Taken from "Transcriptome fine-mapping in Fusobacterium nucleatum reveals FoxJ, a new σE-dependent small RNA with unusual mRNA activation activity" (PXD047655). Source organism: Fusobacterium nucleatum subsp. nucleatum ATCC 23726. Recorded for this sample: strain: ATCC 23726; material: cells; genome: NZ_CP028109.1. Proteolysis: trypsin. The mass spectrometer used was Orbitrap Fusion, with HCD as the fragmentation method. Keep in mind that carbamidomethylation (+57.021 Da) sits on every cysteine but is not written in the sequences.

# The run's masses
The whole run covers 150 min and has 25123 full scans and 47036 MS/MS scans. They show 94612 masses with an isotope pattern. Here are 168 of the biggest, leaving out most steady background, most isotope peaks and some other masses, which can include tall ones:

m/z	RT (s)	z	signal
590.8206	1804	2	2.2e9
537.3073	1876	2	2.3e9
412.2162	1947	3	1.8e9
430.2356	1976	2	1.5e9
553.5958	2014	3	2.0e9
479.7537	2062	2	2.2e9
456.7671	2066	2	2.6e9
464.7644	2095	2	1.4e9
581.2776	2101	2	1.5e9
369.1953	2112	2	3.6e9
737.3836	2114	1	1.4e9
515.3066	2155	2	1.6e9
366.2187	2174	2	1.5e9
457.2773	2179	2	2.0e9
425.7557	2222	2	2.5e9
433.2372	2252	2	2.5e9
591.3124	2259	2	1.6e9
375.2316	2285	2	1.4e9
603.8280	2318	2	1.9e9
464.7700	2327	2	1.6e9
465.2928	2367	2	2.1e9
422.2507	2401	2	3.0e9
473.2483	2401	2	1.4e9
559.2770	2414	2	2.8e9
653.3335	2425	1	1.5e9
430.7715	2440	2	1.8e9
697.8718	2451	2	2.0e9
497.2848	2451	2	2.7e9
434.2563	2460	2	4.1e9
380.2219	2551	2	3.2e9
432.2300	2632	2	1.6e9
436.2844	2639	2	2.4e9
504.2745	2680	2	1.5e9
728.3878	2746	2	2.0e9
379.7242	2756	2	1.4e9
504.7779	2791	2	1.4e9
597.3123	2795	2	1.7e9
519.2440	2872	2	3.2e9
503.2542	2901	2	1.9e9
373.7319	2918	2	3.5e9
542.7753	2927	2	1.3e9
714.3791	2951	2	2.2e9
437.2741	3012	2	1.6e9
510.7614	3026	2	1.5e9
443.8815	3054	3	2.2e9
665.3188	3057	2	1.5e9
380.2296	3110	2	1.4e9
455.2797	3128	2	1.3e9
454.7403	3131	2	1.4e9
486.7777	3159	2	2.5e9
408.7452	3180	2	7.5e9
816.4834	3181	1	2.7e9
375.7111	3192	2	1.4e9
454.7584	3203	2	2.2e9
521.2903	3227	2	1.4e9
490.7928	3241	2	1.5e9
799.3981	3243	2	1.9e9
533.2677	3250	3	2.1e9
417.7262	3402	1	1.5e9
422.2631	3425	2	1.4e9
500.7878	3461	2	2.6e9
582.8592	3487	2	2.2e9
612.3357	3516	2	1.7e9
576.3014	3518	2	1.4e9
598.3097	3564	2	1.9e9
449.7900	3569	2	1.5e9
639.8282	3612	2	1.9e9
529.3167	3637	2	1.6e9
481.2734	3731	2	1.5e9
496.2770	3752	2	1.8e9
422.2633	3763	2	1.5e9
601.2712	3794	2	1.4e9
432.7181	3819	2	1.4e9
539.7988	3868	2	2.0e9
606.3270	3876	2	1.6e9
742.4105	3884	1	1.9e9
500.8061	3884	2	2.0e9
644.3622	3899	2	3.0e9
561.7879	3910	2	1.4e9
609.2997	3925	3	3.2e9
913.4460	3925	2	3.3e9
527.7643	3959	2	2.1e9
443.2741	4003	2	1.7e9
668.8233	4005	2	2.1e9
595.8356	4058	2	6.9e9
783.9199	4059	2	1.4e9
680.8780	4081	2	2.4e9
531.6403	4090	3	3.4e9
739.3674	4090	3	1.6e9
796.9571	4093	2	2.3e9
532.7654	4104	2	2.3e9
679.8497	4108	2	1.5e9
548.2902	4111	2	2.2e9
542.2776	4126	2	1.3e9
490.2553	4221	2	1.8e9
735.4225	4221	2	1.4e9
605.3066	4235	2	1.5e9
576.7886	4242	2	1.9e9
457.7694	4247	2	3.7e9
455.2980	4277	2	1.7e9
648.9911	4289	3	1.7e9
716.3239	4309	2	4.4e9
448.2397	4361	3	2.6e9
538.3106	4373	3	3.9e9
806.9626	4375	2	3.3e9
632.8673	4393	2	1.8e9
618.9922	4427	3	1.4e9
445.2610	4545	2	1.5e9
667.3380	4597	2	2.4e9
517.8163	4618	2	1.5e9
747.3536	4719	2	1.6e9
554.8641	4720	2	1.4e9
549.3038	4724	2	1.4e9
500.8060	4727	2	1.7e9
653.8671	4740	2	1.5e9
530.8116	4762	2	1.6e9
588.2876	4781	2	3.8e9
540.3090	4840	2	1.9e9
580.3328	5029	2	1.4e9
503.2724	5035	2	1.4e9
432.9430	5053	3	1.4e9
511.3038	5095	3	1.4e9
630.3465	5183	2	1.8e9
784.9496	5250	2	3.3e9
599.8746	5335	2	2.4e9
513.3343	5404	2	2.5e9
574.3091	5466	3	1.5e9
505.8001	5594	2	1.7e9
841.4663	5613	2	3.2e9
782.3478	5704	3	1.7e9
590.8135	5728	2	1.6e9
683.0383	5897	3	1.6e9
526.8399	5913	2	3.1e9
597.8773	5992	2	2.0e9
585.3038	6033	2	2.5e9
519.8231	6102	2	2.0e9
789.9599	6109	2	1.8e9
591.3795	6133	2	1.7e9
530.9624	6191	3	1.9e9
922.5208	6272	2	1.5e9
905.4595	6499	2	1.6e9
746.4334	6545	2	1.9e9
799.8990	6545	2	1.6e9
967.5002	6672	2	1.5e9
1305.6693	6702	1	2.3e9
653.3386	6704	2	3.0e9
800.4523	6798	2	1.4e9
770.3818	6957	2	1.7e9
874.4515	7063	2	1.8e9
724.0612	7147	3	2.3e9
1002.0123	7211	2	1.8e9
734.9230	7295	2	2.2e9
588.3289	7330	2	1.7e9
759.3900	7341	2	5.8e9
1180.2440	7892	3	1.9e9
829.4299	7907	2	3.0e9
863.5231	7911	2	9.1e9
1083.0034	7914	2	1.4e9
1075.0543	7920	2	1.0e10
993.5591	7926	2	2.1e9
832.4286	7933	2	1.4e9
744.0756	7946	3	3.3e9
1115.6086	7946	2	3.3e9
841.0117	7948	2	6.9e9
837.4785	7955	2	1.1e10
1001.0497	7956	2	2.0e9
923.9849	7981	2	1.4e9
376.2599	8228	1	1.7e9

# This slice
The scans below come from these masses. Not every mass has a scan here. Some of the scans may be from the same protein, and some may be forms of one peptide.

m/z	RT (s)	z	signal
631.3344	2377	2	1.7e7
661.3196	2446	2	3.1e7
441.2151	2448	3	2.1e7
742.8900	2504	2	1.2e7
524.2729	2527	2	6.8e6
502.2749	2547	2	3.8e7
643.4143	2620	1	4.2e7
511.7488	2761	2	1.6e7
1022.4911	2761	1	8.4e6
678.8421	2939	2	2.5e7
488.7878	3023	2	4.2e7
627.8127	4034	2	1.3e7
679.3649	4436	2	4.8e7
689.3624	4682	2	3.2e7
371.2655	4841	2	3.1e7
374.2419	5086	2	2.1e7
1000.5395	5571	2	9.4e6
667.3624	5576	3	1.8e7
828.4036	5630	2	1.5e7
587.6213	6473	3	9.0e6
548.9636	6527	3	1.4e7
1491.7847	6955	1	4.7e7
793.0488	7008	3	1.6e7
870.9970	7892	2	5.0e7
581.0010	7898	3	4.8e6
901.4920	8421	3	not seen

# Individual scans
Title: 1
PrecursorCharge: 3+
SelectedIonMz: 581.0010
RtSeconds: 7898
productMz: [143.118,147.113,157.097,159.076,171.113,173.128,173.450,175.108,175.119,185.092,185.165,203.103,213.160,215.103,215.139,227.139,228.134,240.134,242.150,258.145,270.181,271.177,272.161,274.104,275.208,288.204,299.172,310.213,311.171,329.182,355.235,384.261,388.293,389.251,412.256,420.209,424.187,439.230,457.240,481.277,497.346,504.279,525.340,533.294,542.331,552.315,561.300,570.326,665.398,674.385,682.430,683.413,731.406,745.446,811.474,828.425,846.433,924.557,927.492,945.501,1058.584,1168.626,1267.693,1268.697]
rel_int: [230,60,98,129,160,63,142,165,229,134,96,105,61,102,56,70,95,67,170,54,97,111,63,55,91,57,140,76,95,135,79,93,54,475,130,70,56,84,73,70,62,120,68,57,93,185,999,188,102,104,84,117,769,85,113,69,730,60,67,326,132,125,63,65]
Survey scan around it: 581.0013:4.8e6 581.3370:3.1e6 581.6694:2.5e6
Assignments: {"y1 +R": 175.119, "y2 +L": 288.204, "y3 +T": 389.251, "y4 +D": 504.279, "y5 +G": 561.300, "y6 +I": 674.385, "y7 +G": 731.406, "y8 +D": 846.433, "y9 +V": 945.501, "y10 +L": 1058.584, "b2 +SA": 159.076, "b3 +I": 272.161, "b4 +G": 329.182, "b7 +IGA": 570.326, "b8 +L": 683.413, "y2-NH3": 271.177, "y8-H2O": 828.425, "y9-H2O": 927.492, "b4-H2O": 311.171, "b6-H2O": 481.277, "b7-H2O": 552.315, "b8-H2O": 665.398, "a7": 542.331, "internal-IG-CO": 143.118, "internal-IG": 171.113, "internal-LV-CO": 185.165, "internal-LV": 213.160, "internal-VD": 215.103, "internal-TL": 215.139, "internal-GIG": 228.134, "internal-AIG": 242.150, "internal-GDT": 274.104, "internal-GIGA": 299.172, "internal-AIGI": 355.235}
Top candidate: SAIGIGALLVDGIGDTLR 99%
From: 4-hydroxy-3-methylbut-2-en-1-yl diphosphate synthase (flavodoxin) (ispG, Q8RG40)

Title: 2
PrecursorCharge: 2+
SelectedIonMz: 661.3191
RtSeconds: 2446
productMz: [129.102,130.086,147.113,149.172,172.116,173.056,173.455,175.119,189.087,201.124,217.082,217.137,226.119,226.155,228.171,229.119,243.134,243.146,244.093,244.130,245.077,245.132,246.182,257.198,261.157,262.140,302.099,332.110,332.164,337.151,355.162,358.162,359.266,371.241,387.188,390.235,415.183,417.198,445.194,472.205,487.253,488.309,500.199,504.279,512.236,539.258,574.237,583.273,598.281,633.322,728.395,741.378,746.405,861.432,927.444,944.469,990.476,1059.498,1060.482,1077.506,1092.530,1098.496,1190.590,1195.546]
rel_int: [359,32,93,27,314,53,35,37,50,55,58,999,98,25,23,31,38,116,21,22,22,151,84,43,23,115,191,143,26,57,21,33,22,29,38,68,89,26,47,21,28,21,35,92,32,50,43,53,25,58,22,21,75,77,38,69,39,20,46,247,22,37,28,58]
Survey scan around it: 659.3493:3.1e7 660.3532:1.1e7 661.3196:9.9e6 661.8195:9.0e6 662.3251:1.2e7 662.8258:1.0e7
Assignments: {"y2 +KD": 262.140, "y3 +K": 390.235, "y4 +N": 504.279, "y5 +E": 633.322, "y6 +L": 746.405, "y7 +D": 861.432, "y8 +E": 990.476, "y9 +S": 1077.506, "y9^2+": 539.258, "y10 +I": 1190.590, "b2 +MI": 245.132, "b3 +S": 332.164, "y2-H2O": 244.130, "y4-NH3": 487.253, "y6-H2O": 728.395, "y9-H2O": 1059.498, "a2": 217.137, "internal-SE-CO": 189.087, "internal-IS": 201.124, "internal-SE": 217.082, "internal-DL": 229.119, "internal-LE": 243.134, "internal-NK": 243.146, "internal-EN": 244.093, "internal-ED": 245.077, "internal-KK": 257.198, "internal-SED": 332.110, "internal-EDL": 358.162, "internal-NKK": 371.241, "internal-ISED": 445.194, "internal-DLEN": 472.205}
Top candidate: MISEDLENKKD 99%
From: 4-hydroxy-3-methylbut-2-en-1-yl diphosphate synthase (flavodoxin) (ispG, Q8RG40)

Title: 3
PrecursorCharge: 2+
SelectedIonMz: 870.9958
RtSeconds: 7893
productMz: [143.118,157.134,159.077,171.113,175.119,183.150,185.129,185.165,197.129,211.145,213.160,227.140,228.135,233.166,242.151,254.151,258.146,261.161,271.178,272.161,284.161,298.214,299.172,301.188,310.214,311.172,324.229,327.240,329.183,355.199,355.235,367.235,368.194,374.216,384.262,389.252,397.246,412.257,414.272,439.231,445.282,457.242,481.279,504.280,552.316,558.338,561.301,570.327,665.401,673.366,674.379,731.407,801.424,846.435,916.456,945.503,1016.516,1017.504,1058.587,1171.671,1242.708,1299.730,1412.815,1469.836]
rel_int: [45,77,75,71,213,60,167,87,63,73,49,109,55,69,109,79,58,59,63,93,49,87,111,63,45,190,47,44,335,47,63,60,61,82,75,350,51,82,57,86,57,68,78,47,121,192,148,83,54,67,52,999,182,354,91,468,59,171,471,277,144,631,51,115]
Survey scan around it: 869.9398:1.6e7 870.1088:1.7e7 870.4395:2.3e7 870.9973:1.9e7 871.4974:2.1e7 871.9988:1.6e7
The same neutral mass as scan 1, in a different charge state and at about the same time. The peaks in common include that scan's y3, y4, y5, y6, y7, y8, y9 and y10.
Assignments: {"y1 +R": 175.119, "y3 +TL": 389.252, "y4 +D": 504.280, "y5 +G": 561.301, "y6 +I": 674.379, "y7 +G": 731.407, "y8 +D": 846.435, "y9 +V": 945.503, "y10 +L": 1058.587, "y11 +L": 1171.671, "y12 +A": 1242.708, "y13 +G": 1299.730, "y14 +I": 1412.815, "y15 +G": 1469.836, "b2 +SA": 159.077, "b3 +I": 272.161, "b4 +G": 329.183, "b7 +IGA": 570.327, "y2-NH3": 271.178, "b3-H2O": 254.151, "b4-H2O": 311.172, "b6-H2O": 481.279, "b7-H2O": 552.316, "b8-H2O": 665.401, "a4": 301.188, "internal-IG-CO": 143.118, "internal-IG": 171.113, "internal-LV-CO": 185.165, "internal-LV": 213.160, "internal-GIG": 228.135, "internal-AIG": 242.151, "internal-GIGA": 299.172, "internal-AIGI": 355.235}
Top candidate: SAIGIGALLVDGIGDTLR 99%
From: 4-hydroxy-3-methylbut-2-en-1-yl diphosphate synthase (flavodoxin) (ispG, Q8RG40)
Looks chimeric with: IAIFIDDMIDTAGTITNGADAIAQR/3 at m/z 869.44, with b2 185.129, b3 298.214, y3 374.216, b4 445.282, y5 558.338, y6 673.366, y8 801.424, y10 1016.516

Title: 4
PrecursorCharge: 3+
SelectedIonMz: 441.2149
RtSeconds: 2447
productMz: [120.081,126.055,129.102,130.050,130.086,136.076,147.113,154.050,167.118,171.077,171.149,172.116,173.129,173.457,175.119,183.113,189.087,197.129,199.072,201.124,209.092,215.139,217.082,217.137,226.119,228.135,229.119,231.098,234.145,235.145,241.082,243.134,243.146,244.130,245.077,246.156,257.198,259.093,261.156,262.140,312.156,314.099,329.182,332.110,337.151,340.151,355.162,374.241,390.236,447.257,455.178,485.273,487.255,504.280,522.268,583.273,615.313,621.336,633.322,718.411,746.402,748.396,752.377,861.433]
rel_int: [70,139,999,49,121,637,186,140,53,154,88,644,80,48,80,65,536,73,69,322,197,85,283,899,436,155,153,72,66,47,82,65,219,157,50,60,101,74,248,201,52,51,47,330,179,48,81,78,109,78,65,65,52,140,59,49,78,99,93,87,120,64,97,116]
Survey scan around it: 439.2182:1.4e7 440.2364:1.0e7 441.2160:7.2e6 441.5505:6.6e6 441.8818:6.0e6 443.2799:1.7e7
Same neutral mass as scan 2, at another charge and at about the same time. Recurring here: that scan's y2, y3, y4, y5, y6 and y7.
Assignments: {"y2 +KD": 262.140, "y3 +K": 390.236, "y4 +N": 504.280, "y5 +E": 633.322, "y6 +L": 746.402, "y7 +D": 861.433, "y2-H2O": 244.130, "y4-NH3": 487.255, "y5-H2O": 615.313, "a2": 217.137}
Top candidate: MISEDLENKKD 99%
From: 4-hydroxy-3-methylbut-2-en-1-yl diphosphate synthase (flavodoxin) (ispG, Q8RG40)

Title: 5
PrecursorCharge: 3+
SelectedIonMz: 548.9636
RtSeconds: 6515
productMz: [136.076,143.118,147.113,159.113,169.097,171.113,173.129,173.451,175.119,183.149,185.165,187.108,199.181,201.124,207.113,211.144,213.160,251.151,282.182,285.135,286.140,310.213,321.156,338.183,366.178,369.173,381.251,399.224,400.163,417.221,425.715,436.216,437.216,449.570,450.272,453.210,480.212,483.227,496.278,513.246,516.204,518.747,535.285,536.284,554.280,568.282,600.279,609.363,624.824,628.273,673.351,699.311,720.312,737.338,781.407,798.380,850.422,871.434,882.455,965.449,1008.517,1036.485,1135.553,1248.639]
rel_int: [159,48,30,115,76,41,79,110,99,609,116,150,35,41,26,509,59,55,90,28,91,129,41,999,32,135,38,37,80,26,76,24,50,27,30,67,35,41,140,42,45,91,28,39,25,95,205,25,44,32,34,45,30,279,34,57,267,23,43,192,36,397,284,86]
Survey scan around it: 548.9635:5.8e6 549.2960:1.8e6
Assignments: {"y1 +R": 175.119, "y2 +Y": 338.183, "y3 +D": 453.210, "y4 +F": 600.279, "y5 +H": 737.338, "y5^2+": 369.173, "y6 +I": 850.422, "y6^2+": 425.715, "y7 +D": 965.449, "y7^2+": 483.227, "y8 +A": 1036.485, "y8^2+": 518.747, "y9 +V": 1135.553, "y9^2+": 568.282, "y10 +L": 1248.639, "y10^2+": 624.824, "y11^2+ +P": 673.351, "b2 +VS": 187.108, "y2-NH3": 321.156, "y5-NH3": 720.312, "b2-H2O": 169.097, "b3-H2O": 282.182, "a2": 159.113, "internal-VA-CO": 143.118, "internal-VA": 171.113, "internal-SL-CO": 173.129, "internal-LP-CO": 183.149, "internal-LV-CO": 185.165, "internal-SL": 201.124, "internal-LP": 211.144, "internal-LV": 213.160, "internal-IH": 251.151, "internal-HF": 285.135, "internal-VAD": 286.140, "internal-PLV": 310.213, "internal-DIH": 366.178, "internal-PLVA": 381.251, "internal-LVAD": 399.224, "internal-HFD": 400.163, "internal-ADIH": 437.216, "internal-PLVAD": 496.278, "internal-DIHF": 513.246, "internal-PLVADI": 609.363, "Y immonium": 136.076}
Top candidate: VSLPLVADIHFDYR 99%
From: 4-hydroxy-3-methylbut-2-en-1-yl diphosphate synthase (flavodoxin) (ispG, Q8RG40)

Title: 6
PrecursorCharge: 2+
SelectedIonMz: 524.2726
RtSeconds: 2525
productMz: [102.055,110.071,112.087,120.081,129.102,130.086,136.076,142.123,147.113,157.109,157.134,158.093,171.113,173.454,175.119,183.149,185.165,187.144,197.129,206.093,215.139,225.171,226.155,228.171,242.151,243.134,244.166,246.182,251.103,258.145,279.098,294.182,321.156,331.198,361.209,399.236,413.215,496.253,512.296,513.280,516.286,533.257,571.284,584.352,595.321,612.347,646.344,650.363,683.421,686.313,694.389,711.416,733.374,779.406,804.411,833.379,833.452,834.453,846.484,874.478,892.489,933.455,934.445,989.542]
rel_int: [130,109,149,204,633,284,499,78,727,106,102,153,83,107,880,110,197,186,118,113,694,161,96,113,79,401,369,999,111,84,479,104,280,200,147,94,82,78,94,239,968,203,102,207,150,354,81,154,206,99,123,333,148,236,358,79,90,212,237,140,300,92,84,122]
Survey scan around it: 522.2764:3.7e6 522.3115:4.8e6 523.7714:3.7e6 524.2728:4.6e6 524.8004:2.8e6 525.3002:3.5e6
Assignments: {"y1 +K": 147.113, "y2 +P": 244.166, "y3 +S": 331.198, "y5 +SD": 533.257, "y6 +I": 646.344, "y7 +S": 733.374, "y8 +A": 804.411, "y9 +E": 933.455, "b2 +LE": 243.134, "y1-H2O": 129.102, "y1-NH3": 130.086, "y2-H2O": 226.155, "a2": 215.139, "E immonium": 102.055}
Top candidate: LEASISDSPK picked at isotope +1 99%
From: Haloacid dehalogenase-like hydrolase (HMPREF0397_0015, D5R9Y0)

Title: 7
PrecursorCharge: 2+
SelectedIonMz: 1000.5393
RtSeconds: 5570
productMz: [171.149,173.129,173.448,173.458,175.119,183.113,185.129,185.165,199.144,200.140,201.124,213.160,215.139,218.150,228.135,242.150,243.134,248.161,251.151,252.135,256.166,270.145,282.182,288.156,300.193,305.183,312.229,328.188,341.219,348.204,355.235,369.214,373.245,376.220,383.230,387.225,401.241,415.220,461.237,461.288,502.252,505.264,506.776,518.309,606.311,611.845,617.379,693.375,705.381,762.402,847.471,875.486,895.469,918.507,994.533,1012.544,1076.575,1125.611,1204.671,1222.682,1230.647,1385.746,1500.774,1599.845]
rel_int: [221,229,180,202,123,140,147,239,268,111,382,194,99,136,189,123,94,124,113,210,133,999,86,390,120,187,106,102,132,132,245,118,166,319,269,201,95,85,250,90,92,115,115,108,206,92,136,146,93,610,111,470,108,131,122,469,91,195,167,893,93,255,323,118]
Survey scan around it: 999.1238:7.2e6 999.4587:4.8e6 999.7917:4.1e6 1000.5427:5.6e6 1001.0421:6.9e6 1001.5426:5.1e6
Assignments: {"y2 +TK": 248.161, "y3 +G": 305.183, "y4 +A": 376.220, "y5 +E": 505.264, "y6 +T": 606.311, "y7 +V": 705.381, "y8 +G": 762.402, "y9 +L": 875.486, "y10 +H": 1012.544, "y10^2+": 506.776, "y12 +PL": 1222.682, "y12^2+": 611.845, "y13 +Y": 1385.746, "y13^2+": 693.375, "y14 +D": 1500.774, "y15 +V": 1599.845, "b2 +IS": 201.124, "b3 +S": 288.156, "b4 +L": 401.241, "y10-H2O": 994.533, "y12-H2O": 1204.671, "b2-H2O": 183.113, "b3-H2O": 270.145, "b4-H2O": 383.230, "a2": 173.129, "a4": 373.245, "internal-LV-CO": 185.165, "internal-LV": 213.160, "internal-LH": 251.151, "internal-SLV-H2O": 282.182, "internal-SLV": 300.193, "internal-LVD": 328.188, "internal-PLH": 348.204, "internal-SSLV": 387.225, "internal-SLVD": 415.220, "internal-PLHL": 461.288, "internal-PLHLG": 518.309, "internal-PLHLGV": 617.379}
Top candidate: ISSLVDYPLHLGVTEAGTK 99%
From: 4-hydroxy-3-methylbut-2-en-1-yl diphosphate synthase (flavodoxin) (ispG, Q8RG40)

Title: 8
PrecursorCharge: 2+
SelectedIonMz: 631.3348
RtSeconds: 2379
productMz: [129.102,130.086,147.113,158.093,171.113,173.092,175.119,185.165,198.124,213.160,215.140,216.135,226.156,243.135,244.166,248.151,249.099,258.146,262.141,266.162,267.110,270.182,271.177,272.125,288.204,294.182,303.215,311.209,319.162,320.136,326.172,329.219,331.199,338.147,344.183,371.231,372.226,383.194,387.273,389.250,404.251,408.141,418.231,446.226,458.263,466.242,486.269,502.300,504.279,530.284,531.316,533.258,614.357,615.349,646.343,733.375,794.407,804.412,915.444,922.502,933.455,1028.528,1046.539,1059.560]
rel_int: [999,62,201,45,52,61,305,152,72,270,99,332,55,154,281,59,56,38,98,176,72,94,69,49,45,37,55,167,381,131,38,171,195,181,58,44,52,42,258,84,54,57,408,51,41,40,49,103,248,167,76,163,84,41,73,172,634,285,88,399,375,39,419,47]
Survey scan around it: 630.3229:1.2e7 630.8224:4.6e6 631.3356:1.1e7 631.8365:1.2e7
Assignments: {"y1 +K": 147.113, "y2 +P": 244.166, "y3 +S": 331.199, "y4 +D": 446.226, "y5 +S": 533.258, "y6 +I": 646.343, "y7 +S": 733.375, "y8 +A": 804.412, "y9 +E": 933.455, "y10 +L": 1046.539, "b2 +SK": 216.135, "b3 +L": 329.219, "b4 +E": 458.263, "b9^2+": 466.242, "y1-H2O": 129.102, "y1-NH3": 130.086, "y2-H2O": 226.156, "y9-H2O": 915.444, "y10-H2O": 1028.528, "b2-H2O": 198.124, "b3-H2O": 311.209, "internal-KLE": 371.231}
Top candidate: SKLEASISDSPK 99%
From: Haloacid dehalogenase-like hydrolase (HMPREF0397_0015, D5R9Y0)
Looks chimeric with: AEHKYEDVLR/2 at m/z 630.32, with y1 175.119, y2 288.204, b3 338.147, y3 387.273, y4 502.300, y6 794.407, y7 922.502, y8 1059.560

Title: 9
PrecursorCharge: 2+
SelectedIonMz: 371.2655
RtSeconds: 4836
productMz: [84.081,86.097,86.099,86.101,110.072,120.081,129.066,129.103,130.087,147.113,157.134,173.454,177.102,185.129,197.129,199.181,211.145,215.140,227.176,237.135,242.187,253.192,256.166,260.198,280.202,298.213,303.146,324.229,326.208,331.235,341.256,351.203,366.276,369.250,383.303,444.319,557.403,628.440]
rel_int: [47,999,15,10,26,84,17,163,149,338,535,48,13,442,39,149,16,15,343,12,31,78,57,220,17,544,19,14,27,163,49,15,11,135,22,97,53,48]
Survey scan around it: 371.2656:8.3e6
Assignments: {"y1 +K": 147.113, "y2 +I": 260.198, "y3 +A": 331.235, "y4 +L": 444.319, "y5 +L": 557.403, "y6 +A": 628.440, "b2 +LA": 185.129, "b3 +L": 298.213, "y1-H2O": 129.103, "y1-NH3": 130.087, "y2-H2O": 242.187, "b3-H2O": 280.202, "a2": 157.134, "internal-LL-CO": 199.181, "internal-LL": 227.176, "internal-ALLA": 369.250, "K-NH3 immonium": 84.081, "L/I immonium": 86.097}
Top candidate: LALLAIK 99%
From: 4-hydroxy-3-methylbut-2-en-1-yl diphosphate synthase (flavodoxin) (ispG, Q8RG40)

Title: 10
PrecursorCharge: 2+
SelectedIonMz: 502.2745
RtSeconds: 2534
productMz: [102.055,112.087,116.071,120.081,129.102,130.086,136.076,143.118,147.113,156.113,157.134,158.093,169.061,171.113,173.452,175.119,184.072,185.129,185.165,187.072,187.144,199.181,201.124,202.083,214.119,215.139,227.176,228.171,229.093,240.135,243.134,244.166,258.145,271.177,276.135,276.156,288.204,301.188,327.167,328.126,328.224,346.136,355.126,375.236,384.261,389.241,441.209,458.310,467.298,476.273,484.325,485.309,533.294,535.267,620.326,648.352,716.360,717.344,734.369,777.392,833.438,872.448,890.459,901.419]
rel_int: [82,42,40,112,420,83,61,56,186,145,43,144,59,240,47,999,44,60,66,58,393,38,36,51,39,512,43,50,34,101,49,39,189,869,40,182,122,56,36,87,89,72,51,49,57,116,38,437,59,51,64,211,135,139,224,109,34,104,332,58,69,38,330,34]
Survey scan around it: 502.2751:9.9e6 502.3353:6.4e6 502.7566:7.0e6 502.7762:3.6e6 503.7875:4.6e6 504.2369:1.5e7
Assignments: {"y1 +K": 147.113, "y2 +E": 276.156, "y3 +I": 389.241, "y4 +S": 476.273, "y5 +G": 533.294, "y6 +S": 620.326, "y7 +N": 734.369, "y8 +V": 833.438, "y9 +G": 890.459, "b2 +IG": 171.113, "y1-H2O": 129.102, "y1-NH3": 130.086, "y2-H2O": 258.145, "y7-H2O": 716.360, "y7-NH3": 717.344, "y9-H2O": 872.448, "a2": 143.118, "internal-NSGS": 346.136, "E immonium": 102.055}
Top candidate: IGVNSGSIEK 99%
From: 4-hydroxy-3-methylbut-2-en-1-yl diphosphate synthase (flavodoxin) (ispG, Q8RG40)

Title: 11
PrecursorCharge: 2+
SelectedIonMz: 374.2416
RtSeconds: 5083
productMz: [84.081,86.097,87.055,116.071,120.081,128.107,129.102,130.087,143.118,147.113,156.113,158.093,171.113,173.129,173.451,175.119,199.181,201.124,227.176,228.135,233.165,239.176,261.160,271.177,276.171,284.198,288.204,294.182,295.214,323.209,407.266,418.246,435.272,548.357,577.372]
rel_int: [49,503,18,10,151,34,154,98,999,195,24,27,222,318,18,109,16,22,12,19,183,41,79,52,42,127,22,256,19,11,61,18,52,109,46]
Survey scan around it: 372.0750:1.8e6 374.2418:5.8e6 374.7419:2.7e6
Assignments: {"y1 +K": 147.113, "y2 +F": 294.182, "y3 +L": 407.266, "y5 +GI": 577.372, "b2 +GI": 171.113, "b3 +G": 228.135, "y1-H2O": 129.102, "y1-NH3": 130.087, "y2-H2O": 276.171, "b4-H2O": 323.209, "a2": 143.118, "internal-IL-CO": 199.181, "internal-IL": 227.176, "internal-LF-CO": 233.165, "internal-LF": 261.160, "internal-IGI": 284.198, "K-NH3 immonium": 84.081, "L/I immonium": 86.097, "F immonium": 120.081}
Top candidate: GIGILFK 85%
From: 4-hydroxy-3-methylbut-2-en-1-yl diphosphate synthase (flavodoxin) (ispG, Q8RG40)

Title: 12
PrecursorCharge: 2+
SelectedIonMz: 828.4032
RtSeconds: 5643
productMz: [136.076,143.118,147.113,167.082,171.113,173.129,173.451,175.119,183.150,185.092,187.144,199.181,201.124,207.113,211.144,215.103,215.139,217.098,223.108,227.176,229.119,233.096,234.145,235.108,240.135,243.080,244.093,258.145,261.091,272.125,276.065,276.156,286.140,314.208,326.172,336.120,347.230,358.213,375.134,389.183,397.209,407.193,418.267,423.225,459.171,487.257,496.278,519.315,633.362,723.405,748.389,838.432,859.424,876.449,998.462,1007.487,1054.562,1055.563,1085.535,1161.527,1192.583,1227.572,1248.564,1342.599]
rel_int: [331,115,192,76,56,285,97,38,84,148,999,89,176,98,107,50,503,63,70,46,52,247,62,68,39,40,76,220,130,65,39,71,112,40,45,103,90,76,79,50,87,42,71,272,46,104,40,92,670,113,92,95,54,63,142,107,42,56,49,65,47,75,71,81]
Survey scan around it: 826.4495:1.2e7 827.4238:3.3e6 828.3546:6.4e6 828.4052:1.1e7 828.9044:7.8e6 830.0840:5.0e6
Assignments: {"y1 +K": 147.113, "y2 +E": 276.156, "y3 +F": 423.225, "y5 +PI": 633.362, "y6 +D": 748.389, "y7 +Q": 876.449, "y8 +M": 1007.487, "y10 +GY": 1227.572, "y11 +D": 1342.599, "b2 +TL": 215.139, "b3 +V": 314.208, "y2-H2O": 258.145, "y7-NH3": 859.424, "a2": 187.144, "internal-PI-CO": 183.150, "internal-PI": 211.144, "internal-VD": 215.103, "internal-QD": 244.093, "internal-VDG": 272.125, "internal-DPI": 326.172, "internal-DGY": 336.120, "internal-PIF": 358.213, "internal-MQD": 375.134, "internal-PIFE": 487.257, "Y immonium": 136.076}
Top candidate: TLVDGYMQDPIFEK 99%
From: Haloacid dehalogenase-like hydrolase (HMPREF0397_0015, D5R9Y0)

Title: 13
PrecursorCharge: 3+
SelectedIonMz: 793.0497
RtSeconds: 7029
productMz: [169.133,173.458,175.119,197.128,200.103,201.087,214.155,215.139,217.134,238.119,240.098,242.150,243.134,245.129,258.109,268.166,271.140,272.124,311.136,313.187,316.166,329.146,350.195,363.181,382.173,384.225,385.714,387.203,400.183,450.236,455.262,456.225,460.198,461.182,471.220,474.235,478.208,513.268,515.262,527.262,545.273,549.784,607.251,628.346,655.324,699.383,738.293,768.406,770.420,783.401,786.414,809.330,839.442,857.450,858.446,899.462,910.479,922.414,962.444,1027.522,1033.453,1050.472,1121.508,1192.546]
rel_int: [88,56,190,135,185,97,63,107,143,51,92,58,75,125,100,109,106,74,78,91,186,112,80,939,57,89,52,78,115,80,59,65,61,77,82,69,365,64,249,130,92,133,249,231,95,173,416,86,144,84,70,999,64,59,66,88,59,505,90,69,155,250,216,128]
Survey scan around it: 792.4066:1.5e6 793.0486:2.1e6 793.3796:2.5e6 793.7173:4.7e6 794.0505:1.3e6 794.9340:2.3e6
Assignments: no ion series assigned
Top candidate: none found

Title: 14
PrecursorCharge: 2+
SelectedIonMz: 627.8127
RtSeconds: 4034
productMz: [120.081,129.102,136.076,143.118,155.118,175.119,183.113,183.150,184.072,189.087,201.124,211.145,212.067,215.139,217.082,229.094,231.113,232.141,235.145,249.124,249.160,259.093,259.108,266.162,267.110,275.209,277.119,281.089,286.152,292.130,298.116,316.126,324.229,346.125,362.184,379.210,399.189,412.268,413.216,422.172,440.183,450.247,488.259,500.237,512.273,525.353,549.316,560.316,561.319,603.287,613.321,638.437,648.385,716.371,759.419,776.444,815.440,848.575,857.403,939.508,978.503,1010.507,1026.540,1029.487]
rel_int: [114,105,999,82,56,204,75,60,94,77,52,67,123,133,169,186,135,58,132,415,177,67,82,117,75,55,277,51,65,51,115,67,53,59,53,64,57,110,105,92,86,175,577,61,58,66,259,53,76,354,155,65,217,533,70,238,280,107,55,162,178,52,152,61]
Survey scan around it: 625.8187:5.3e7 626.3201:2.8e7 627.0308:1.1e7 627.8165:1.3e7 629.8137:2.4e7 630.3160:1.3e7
Assignments: {"y1 +R": 175.119, "y2 +G": 232.141, "y3 +F": 379.210, "y4 +A": 450.247, "y5 +V": 549.316, "y6 +V": 648.385, "y7 +Q": 776.444, "y8 +Y": 939.508, "y9 +S": 1026.540, "b2 +NN": 229.094, "b3 +S": 316.126, "y3-NH3": 362.184, "y7-NH3": 759.419, "b2-NH3": 212.067, "b3-H2O": 298.116, "F immonium": 120.081, "Y immonium": 136.076}
Top candidate: NNSYQVVAFGR 99%
From: NAD dependent epimerase/dehydratase family protein (HMPREF0397_1015, D5RCT0)

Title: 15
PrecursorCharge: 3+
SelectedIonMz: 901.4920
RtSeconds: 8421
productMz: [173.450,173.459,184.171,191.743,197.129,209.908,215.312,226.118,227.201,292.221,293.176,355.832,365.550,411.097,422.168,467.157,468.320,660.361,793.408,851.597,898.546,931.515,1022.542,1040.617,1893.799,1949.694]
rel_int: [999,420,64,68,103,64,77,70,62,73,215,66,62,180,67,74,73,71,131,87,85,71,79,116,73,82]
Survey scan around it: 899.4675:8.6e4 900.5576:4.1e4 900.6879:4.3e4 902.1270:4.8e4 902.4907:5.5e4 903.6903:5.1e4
Assignments: no ion series assigned
Top candidate: not identified

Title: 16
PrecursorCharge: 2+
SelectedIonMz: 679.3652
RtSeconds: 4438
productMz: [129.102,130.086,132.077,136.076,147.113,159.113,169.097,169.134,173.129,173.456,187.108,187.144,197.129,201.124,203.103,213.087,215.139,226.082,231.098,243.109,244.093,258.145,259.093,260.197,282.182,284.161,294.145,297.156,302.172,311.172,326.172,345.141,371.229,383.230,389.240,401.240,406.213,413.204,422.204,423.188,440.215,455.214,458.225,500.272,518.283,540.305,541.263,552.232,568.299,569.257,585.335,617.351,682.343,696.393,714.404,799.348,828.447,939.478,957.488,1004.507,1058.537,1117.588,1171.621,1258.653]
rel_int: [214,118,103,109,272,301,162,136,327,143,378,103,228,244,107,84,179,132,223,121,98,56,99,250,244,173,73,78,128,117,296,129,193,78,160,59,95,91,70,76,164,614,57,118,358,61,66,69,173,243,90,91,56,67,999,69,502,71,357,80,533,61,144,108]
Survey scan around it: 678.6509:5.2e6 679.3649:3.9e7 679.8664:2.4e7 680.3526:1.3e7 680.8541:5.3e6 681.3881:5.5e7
Assignments: {"y1 +K": 147.113, "y2 +I": 260.197, "y3 +E": 389.240, "y4 +E": 518.283, "y5 +V": 617.351, "y6 +P": 714.404, "y7 +N": 828.447, "y8 +E": 957.488, "y9 +T": 1058.537, "y10 +L": 1171.621, "y11 +S": 1258.653, "b2 +VS": 187.108, "b4 +LT": 401.240, "y1-H2O": 129.102, "y1-NH3": 130.086, "y3-H2O": 371.229, "y4-H2O": 500.272, "y6-H2O": 696.393, "y7-NH3^2+": 406.213, "y8-H2O": 939.478, "b2-H2O": 169.097, "b3-H2O": 282.182, "b4-H2O": 383.230, "a2": 159.113, "internal-PV-CO": 169.134, "internal-SL-CO": 173.129, "internal-LT-CO": 187.144, "internal-PV": 197.129, "internal-SL": 201.124, "internal-TE-CO": 203.103, "internal-TE-H2O": 213.087, "internal-LT": 215.139, "internal-EN-H2O": 226.082, "internal-TE": 231.098, "internal-EN": 244.093, "internal-EE": 259.093, "internal-SLT-H2O": 284.161, "internal-SLT": 302.172, "internal-NPV": 311.172, "internal-PVE": 326.172, "internal-TEN": 345.141, "internal-ENPV": 440.215, "internal-PVEE": 455.214, "internal-LTEN": 458.225, "internal-PVEEI": 568.299}
Top candidate: VSLTENPVEEIK 99%
From: 4-hydroxy-3-methylbut-2-en-1-yl diphosphate synthase (flavodoxin) (ispG, Q8RG40)

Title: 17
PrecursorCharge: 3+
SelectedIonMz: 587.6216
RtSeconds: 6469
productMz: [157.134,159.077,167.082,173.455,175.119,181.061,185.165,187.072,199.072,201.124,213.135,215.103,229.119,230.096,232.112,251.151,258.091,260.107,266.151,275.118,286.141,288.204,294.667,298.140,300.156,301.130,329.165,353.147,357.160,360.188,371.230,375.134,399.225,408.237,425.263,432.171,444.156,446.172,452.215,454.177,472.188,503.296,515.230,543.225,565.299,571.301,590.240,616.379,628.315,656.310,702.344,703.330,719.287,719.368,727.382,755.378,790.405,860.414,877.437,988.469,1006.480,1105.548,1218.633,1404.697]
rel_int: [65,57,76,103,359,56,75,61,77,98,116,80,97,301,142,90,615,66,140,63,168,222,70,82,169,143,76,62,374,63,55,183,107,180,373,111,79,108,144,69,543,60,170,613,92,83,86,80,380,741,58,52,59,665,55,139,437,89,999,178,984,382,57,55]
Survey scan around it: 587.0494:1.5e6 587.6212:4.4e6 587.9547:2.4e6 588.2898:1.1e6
Assignments: {"y1 +R": 175.119, "y2 +I": 288.204, "y3 +H": 425.263, "y3^2+": 213.135, "y4^2+ +Y": 294.667, "y5 +M": 719.368, "y5^2+": 360.188, "y6 +A": 790.405, "y7 +S": 877.437, "y8 +E": 1006.480, "y9 +V": 1105.548, "y10 +L": 1218.633, "y12 +DA": 1404.697, "b2 +PC": 258.091, "b3 +V": 357.160, "b4 +D": 472.188, "b5 +A": 543.225, "b6 +L": 656.310, "b7 +V": 755.378, "y3-NH3": 408.237, "y4-NH3": 571.301, "y5-NH3": 702.344, "y7-NH3": 860.414, "y8-H2O": 988.469, "b4-H2O": 454.177, "a2": 230.096, "a3": 329.165, "a5": 515.230, "a6": 628.315, "a7": 727.382, "internal-SA": 159.077, "internal-DA": 187.072, "internal-VE-CO": 201.124, "internal-VD": 215.103, "internal-VE": 229.119, "internal-CV-CO": 232.112, "internal-HI": 251.151, "internal-CV": 260.107, "internal-VDA": 286.141, "internal-DAL": 300.156, "internal-YH": 301.130, "internal-CVD": 375.134, "internal-VDAL": 399.225, "internal-MYH": 432.171, "internal-CVDA": 446.172}
Top candidate: PCVDALVESAMYHIR 99%
From: 4-hydroxy-3-methylbut-2-en-1-yl diphosphate synthase (flavodoxin) (ispG, Q8RG40)

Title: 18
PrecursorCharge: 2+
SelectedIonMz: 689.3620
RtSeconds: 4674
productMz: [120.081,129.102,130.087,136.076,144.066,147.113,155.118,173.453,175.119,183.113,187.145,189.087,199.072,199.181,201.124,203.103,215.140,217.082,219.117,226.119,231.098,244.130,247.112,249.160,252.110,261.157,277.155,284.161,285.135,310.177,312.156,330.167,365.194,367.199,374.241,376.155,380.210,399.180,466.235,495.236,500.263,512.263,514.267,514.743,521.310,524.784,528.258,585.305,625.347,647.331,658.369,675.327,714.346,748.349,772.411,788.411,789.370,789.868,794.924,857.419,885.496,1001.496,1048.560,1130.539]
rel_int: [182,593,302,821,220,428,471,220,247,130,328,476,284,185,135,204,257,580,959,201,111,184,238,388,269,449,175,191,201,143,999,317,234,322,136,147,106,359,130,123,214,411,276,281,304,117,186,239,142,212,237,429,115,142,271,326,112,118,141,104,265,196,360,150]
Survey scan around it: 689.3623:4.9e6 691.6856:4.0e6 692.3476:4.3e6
Assignments: {"y1 +K": 147.113, "y2 +N": 261.157, "y3 +I": 374.241, "y4 +F": 521.310, "y5 +H": 658.369, "y6 +N": 772.411, "y7 +L": 885.496, "y8 +Y": 1048.560, "y8^2+": 524.784, "b2 +DT": 217.082, "b3 +I": 330.167, "b7": 857.419, "y1-H2O": 129.102, "y1-NH3": 130.087, "y2-NH3": 244.130, "b2-H2O": 199.072, "b3-H2O": 312.156, "a2": 189.087, "internal-LNH": 365.194, "internal-NHF": 399.180, "internal-LNHF": 512.263, "internal-YLNH": 528.258, "F immonium": 120.081, "Y immonium": 136.076}
Top candidate: DTIYLNHFINK 99%
From: Haloacid dehalogenase-like hydrolase (HMPREF0397_0015, D5R9Y0)
Looks chimeric with: M(ox)VESSLEAFGYK/2 at m/z 688.82, with b2 247.112, y2 310.177, y3 367.199, b3 376.155, y4 514.267, y5 585.305, y6 714.346, y9 1001.496, y10 1130.539

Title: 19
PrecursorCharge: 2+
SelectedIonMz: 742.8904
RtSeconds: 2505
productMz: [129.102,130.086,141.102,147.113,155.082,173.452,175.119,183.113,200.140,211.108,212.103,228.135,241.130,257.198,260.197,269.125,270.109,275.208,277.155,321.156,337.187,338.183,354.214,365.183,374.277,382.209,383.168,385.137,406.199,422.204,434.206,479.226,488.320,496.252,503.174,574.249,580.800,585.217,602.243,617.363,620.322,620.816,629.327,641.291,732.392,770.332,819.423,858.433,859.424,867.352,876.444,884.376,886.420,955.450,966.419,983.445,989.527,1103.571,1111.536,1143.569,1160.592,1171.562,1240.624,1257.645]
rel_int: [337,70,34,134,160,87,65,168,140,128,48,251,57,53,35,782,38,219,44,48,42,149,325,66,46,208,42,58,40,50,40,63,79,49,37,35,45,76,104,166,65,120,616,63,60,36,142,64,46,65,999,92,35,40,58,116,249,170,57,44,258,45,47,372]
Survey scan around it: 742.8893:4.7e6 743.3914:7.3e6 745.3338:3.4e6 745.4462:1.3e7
Assignments: {"y1 +K": 147.113, "y2 +K": 275.208, "y3 +V": 374.277, "y4 +N": 488.320, "y5 +E": 617.363, "y6 +D": 732.392, "y7 +S": 819.423, "y8 +G": 876.444, "y9 +I": 989.527, "y10 +N": 1103.571, "y11 +G": 1160.592, "y11^2+": 580.800, "y12 +P": 1257.645, "y12^2+": 629.327, "b2 +IN": 228.135, "b4 +PG": 382.209, "b5 +N": 496.252, "y1-H2O": 129.102, "y1-NH3": 130.086, "y2-H2O": 257.198, "y8-H2O": 858.433, "y8-NH3": 859.424, "y11-NH3": 1143.569, "y12-NH3": 1240.624, "y12-H2O^2+": 620.322, "y12-NH3^2+": 620.816, "b2-NH3": 211.108, "b4-NH3": 365.183, "b5-NH3": 479.226, "a2": 200.140, "a4": 354.214, "internal-PG": 155.082, "internal-NP": 212.103, "internal-NPG": 269.125, "internal-NPGN": 383.168}
Top candidate: INPGNIGSDENVKK 99%
From: 4-hydroxy-3-methylbut-2-en-1-yl diphosphate synthase (flavodoxin) (ispG, Q8RG40)

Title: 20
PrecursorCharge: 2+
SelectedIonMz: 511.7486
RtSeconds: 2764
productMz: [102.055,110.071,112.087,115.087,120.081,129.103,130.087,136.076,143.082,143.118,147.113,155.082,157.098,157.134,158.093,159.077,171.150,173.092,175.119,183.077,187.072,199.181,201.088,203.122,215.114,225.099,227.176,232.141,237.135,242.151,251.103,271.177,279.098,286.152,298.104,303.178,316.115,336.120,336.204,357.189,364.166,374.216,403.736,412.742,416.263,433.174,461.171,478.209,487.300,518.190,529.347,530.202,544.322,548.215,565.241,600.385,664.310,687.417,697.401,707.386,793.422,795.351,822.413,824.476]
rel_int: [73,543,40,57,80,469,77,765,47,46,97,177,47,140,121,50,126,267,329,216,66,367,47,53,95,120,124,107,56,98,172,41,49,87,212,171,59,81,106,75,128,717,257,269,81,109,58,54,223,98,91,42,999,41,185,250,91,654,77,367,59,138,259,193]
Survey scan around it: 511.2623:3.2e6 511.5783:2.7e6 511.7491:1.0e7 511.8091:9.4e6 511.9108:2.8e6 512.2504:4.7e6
Assignments: {"y1 +R": 175.119, "y2 +G": 232.141, "y3 +A": 303.178, "y4 +A": 374.216, "y5 +I": 487.300, "y6 +G": 544.322, "y7 +Y": 707.386, "y8 +D": 822.413, "b2 +EA": 201.088, "b3 +D": 316.115, "y1-NH3": 158.093, "y2-NH3": 215.114, "y3-NH3": 286.152, "y4-NH3": 357.189, "b2-H2O": 183.077, "b3-H2O": 298.104, "b4-H2O": 461.171, "b5-H2O": 518.190, "a1": 102.055, "a2": 173.092, "internal-AA-CO": 115.087, "internal-AA": 143.082, "internal-AD-CO": 159.077, "internal-AD": 187.072, "internal-GIA": 242.151, "internal-DY-CO": 251.103, "internal-DY": 279.098, "internal-DYG": 336.120, "R-NH3 immonium": 112.087, "Y immonium": 136.076}
Top candidate: EADYGIAAGR 99%
From: 4-hydroxy-3-methylbut-2-en-1-yl diphosphate synthase (flavodoxin) (ispG, Q8RG40)
Looks chimeric with: IIMVSNCGK/2 at m/z 511.26, with y1 147.113, b2 227.176, y3 364.166, y4 478.209, y5 565.241, y6 664.310, y7 795.351

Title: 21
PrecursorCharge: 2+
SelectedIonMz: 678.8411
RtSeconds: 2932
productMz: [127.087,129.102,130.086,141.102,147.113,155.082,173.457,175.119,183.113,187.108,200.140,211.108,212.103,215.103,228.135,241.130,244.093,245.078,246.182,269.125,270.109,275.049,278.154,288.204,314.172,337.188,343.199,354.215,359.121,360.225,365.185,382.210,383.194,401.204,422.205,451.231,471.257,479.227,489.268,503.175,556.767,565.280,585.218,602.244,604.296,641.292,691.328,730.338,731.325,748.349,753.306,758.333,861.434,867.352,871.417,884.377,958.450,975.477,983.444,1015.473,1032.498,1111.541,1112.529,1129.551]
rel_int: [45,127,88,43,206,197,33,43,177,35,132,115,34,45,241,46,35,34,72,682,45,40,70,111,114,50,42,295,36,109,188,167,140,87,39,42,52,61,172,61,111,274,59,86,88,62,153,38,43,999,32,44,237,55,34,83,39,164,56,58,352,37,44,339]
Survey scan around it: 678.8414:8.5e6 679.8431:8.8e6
Relative to scan 19, the neutral mass is about 128.10 Da lighter. Shared peaks include that scan's b2, b4 and y1. Shifted by that mass: scan 19's y3 to 246.182 (y2 here), y4 to 360.225 (y3 here), y5 to 489.268 (y4 here), y6 to 604.296 (y5 here), y7 to 691.328 (y6 here).
Assignments: {"y1 +K": 147.113, "y2 +V": 246.182, "y3 +N": 360.225, "y4 +E": 489.268, "y5 +D": 604.296, "y6 +S": 691.328, "y7 +G": 748.349, "y8 +I": 861.434, "y9 +N": 975.477, "y10 +G": 1032.498, "y11 +P": 1129.551, "y11^2+": 565.280, "b2 +IN": 228.135, "b4 +PG": 382.210, "y1-H2O": 129.102, "y1-NH3": 130.086, "y3-NH3": 343.199, "y4-H2O": 471.257, "y7-H2O": 730.338, "y7-NH3": 731.325, "y9-NH3": 958.450, "y10-NH3": 1015.473, "y11-H2O": 1111.541, "y11-NH3": 1112.529, "y11-NH3^2+": 556.767, "b2-NH3": 211.108, "b4-NH3": 365.185, "b5-NH3": 479.227, "a2": 200.140, "a4": 354.215, "internal-PG-CO": 127.087, "internal-PG": 155.082, "internal-NP": 212.103, "internal-EN": 244.093, "internal-DE": 245.078, "internal-NPG": 269.125, "internal-DEN": 359.121}
Top candidate: INPGNIGSDENVK 99%
From: 4-hydroxy-3-methylbut-2-en-1-yl diphosphate synthase (flavodoxin) (ispG, Q8RG40)

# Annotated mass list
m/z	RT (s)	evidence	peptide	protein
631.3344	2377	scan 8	SKLEASISDSPK	Haloacid dehalogenase-like hydrolase (D5R9Y0)
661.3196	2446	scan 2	MISEDLENKKD	ispG
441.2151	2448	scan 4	MISEDLENKKD	ispG
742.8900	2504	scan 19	INPGNIGSDENVKK	ispG
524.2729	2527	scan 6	LEASISDSPK picked at isotope +1	Haloacid dehalogenase-like hydrolase (D5R9Y0)
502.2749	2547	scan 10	IGVNSGSIEK	ispG
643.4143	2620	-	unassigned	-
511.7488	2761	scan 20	EADYGIAAGR	ispG
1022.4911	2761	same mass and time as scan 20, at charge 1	EADYGIAAGR	ispG
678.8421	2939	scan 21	INPGNIGSDENVK	ispG
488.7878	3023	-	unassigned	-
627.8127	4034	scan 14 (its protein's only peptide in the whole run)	NNSYQVVAFGR	NAD dependent epimerase/dehydratase family protein (D5RCT0) (rests on one peptide)
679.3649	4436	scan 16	VSLTENPVEEIK	ispG
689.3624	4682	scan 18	DTIYLNHFINK	Haloacid dehalogenase-like hydrolase (D5R9Y0)
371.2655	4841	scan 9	LALLAIK	ispG
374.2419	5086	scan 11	GIGILFK	ispG
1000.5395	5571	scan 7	ISSLVDYPLHLGVTEAGTK	ispG
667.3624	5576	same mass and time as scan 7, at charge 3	ISSLVDYPLHLGVTEAGTK	ispG
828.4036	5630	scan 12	TLVDGYMQDPIFEK	Haloacid dehalogenase-like hydrolase (D5R9Y0)
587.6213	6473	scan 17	PCVDALVESAMYHIR	ispG
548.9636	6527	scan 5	VSLPLVADIHFDYR	ispG
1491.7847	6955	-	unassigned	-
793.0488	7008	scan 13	unassigned	-
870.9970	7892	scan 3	SAIGIGALLVDGIGDTLR	ispG
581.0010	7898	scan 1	SAIGIGALLVDGIGDTLR	ispG
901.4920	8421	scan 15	unassigned	-

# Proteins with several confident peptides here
- Scans 1, 2, 3, 4, 5, 7, 9, 10, 11, 16, 17, 19, 20 and 21: 12 peptides of 4-hydroxy-3-methylbut-2-en-1-yl diphosphate synthase (flavodoxin) (ispG, Q8RG40). These scans cover residues 72-92, 100-113, 127-136, 145-159, 188-206, 213-242, 308-324 and 344-354 of its 354 residues.
- Scans 6, 8, 12 and 18: 4 peptides of Haloacid dehalogenase-like hydrolase (HMPREF0397_0015, D5R9Y0). These scans cover residues 14-27, 57-67 and 289-300 of its 303 residues.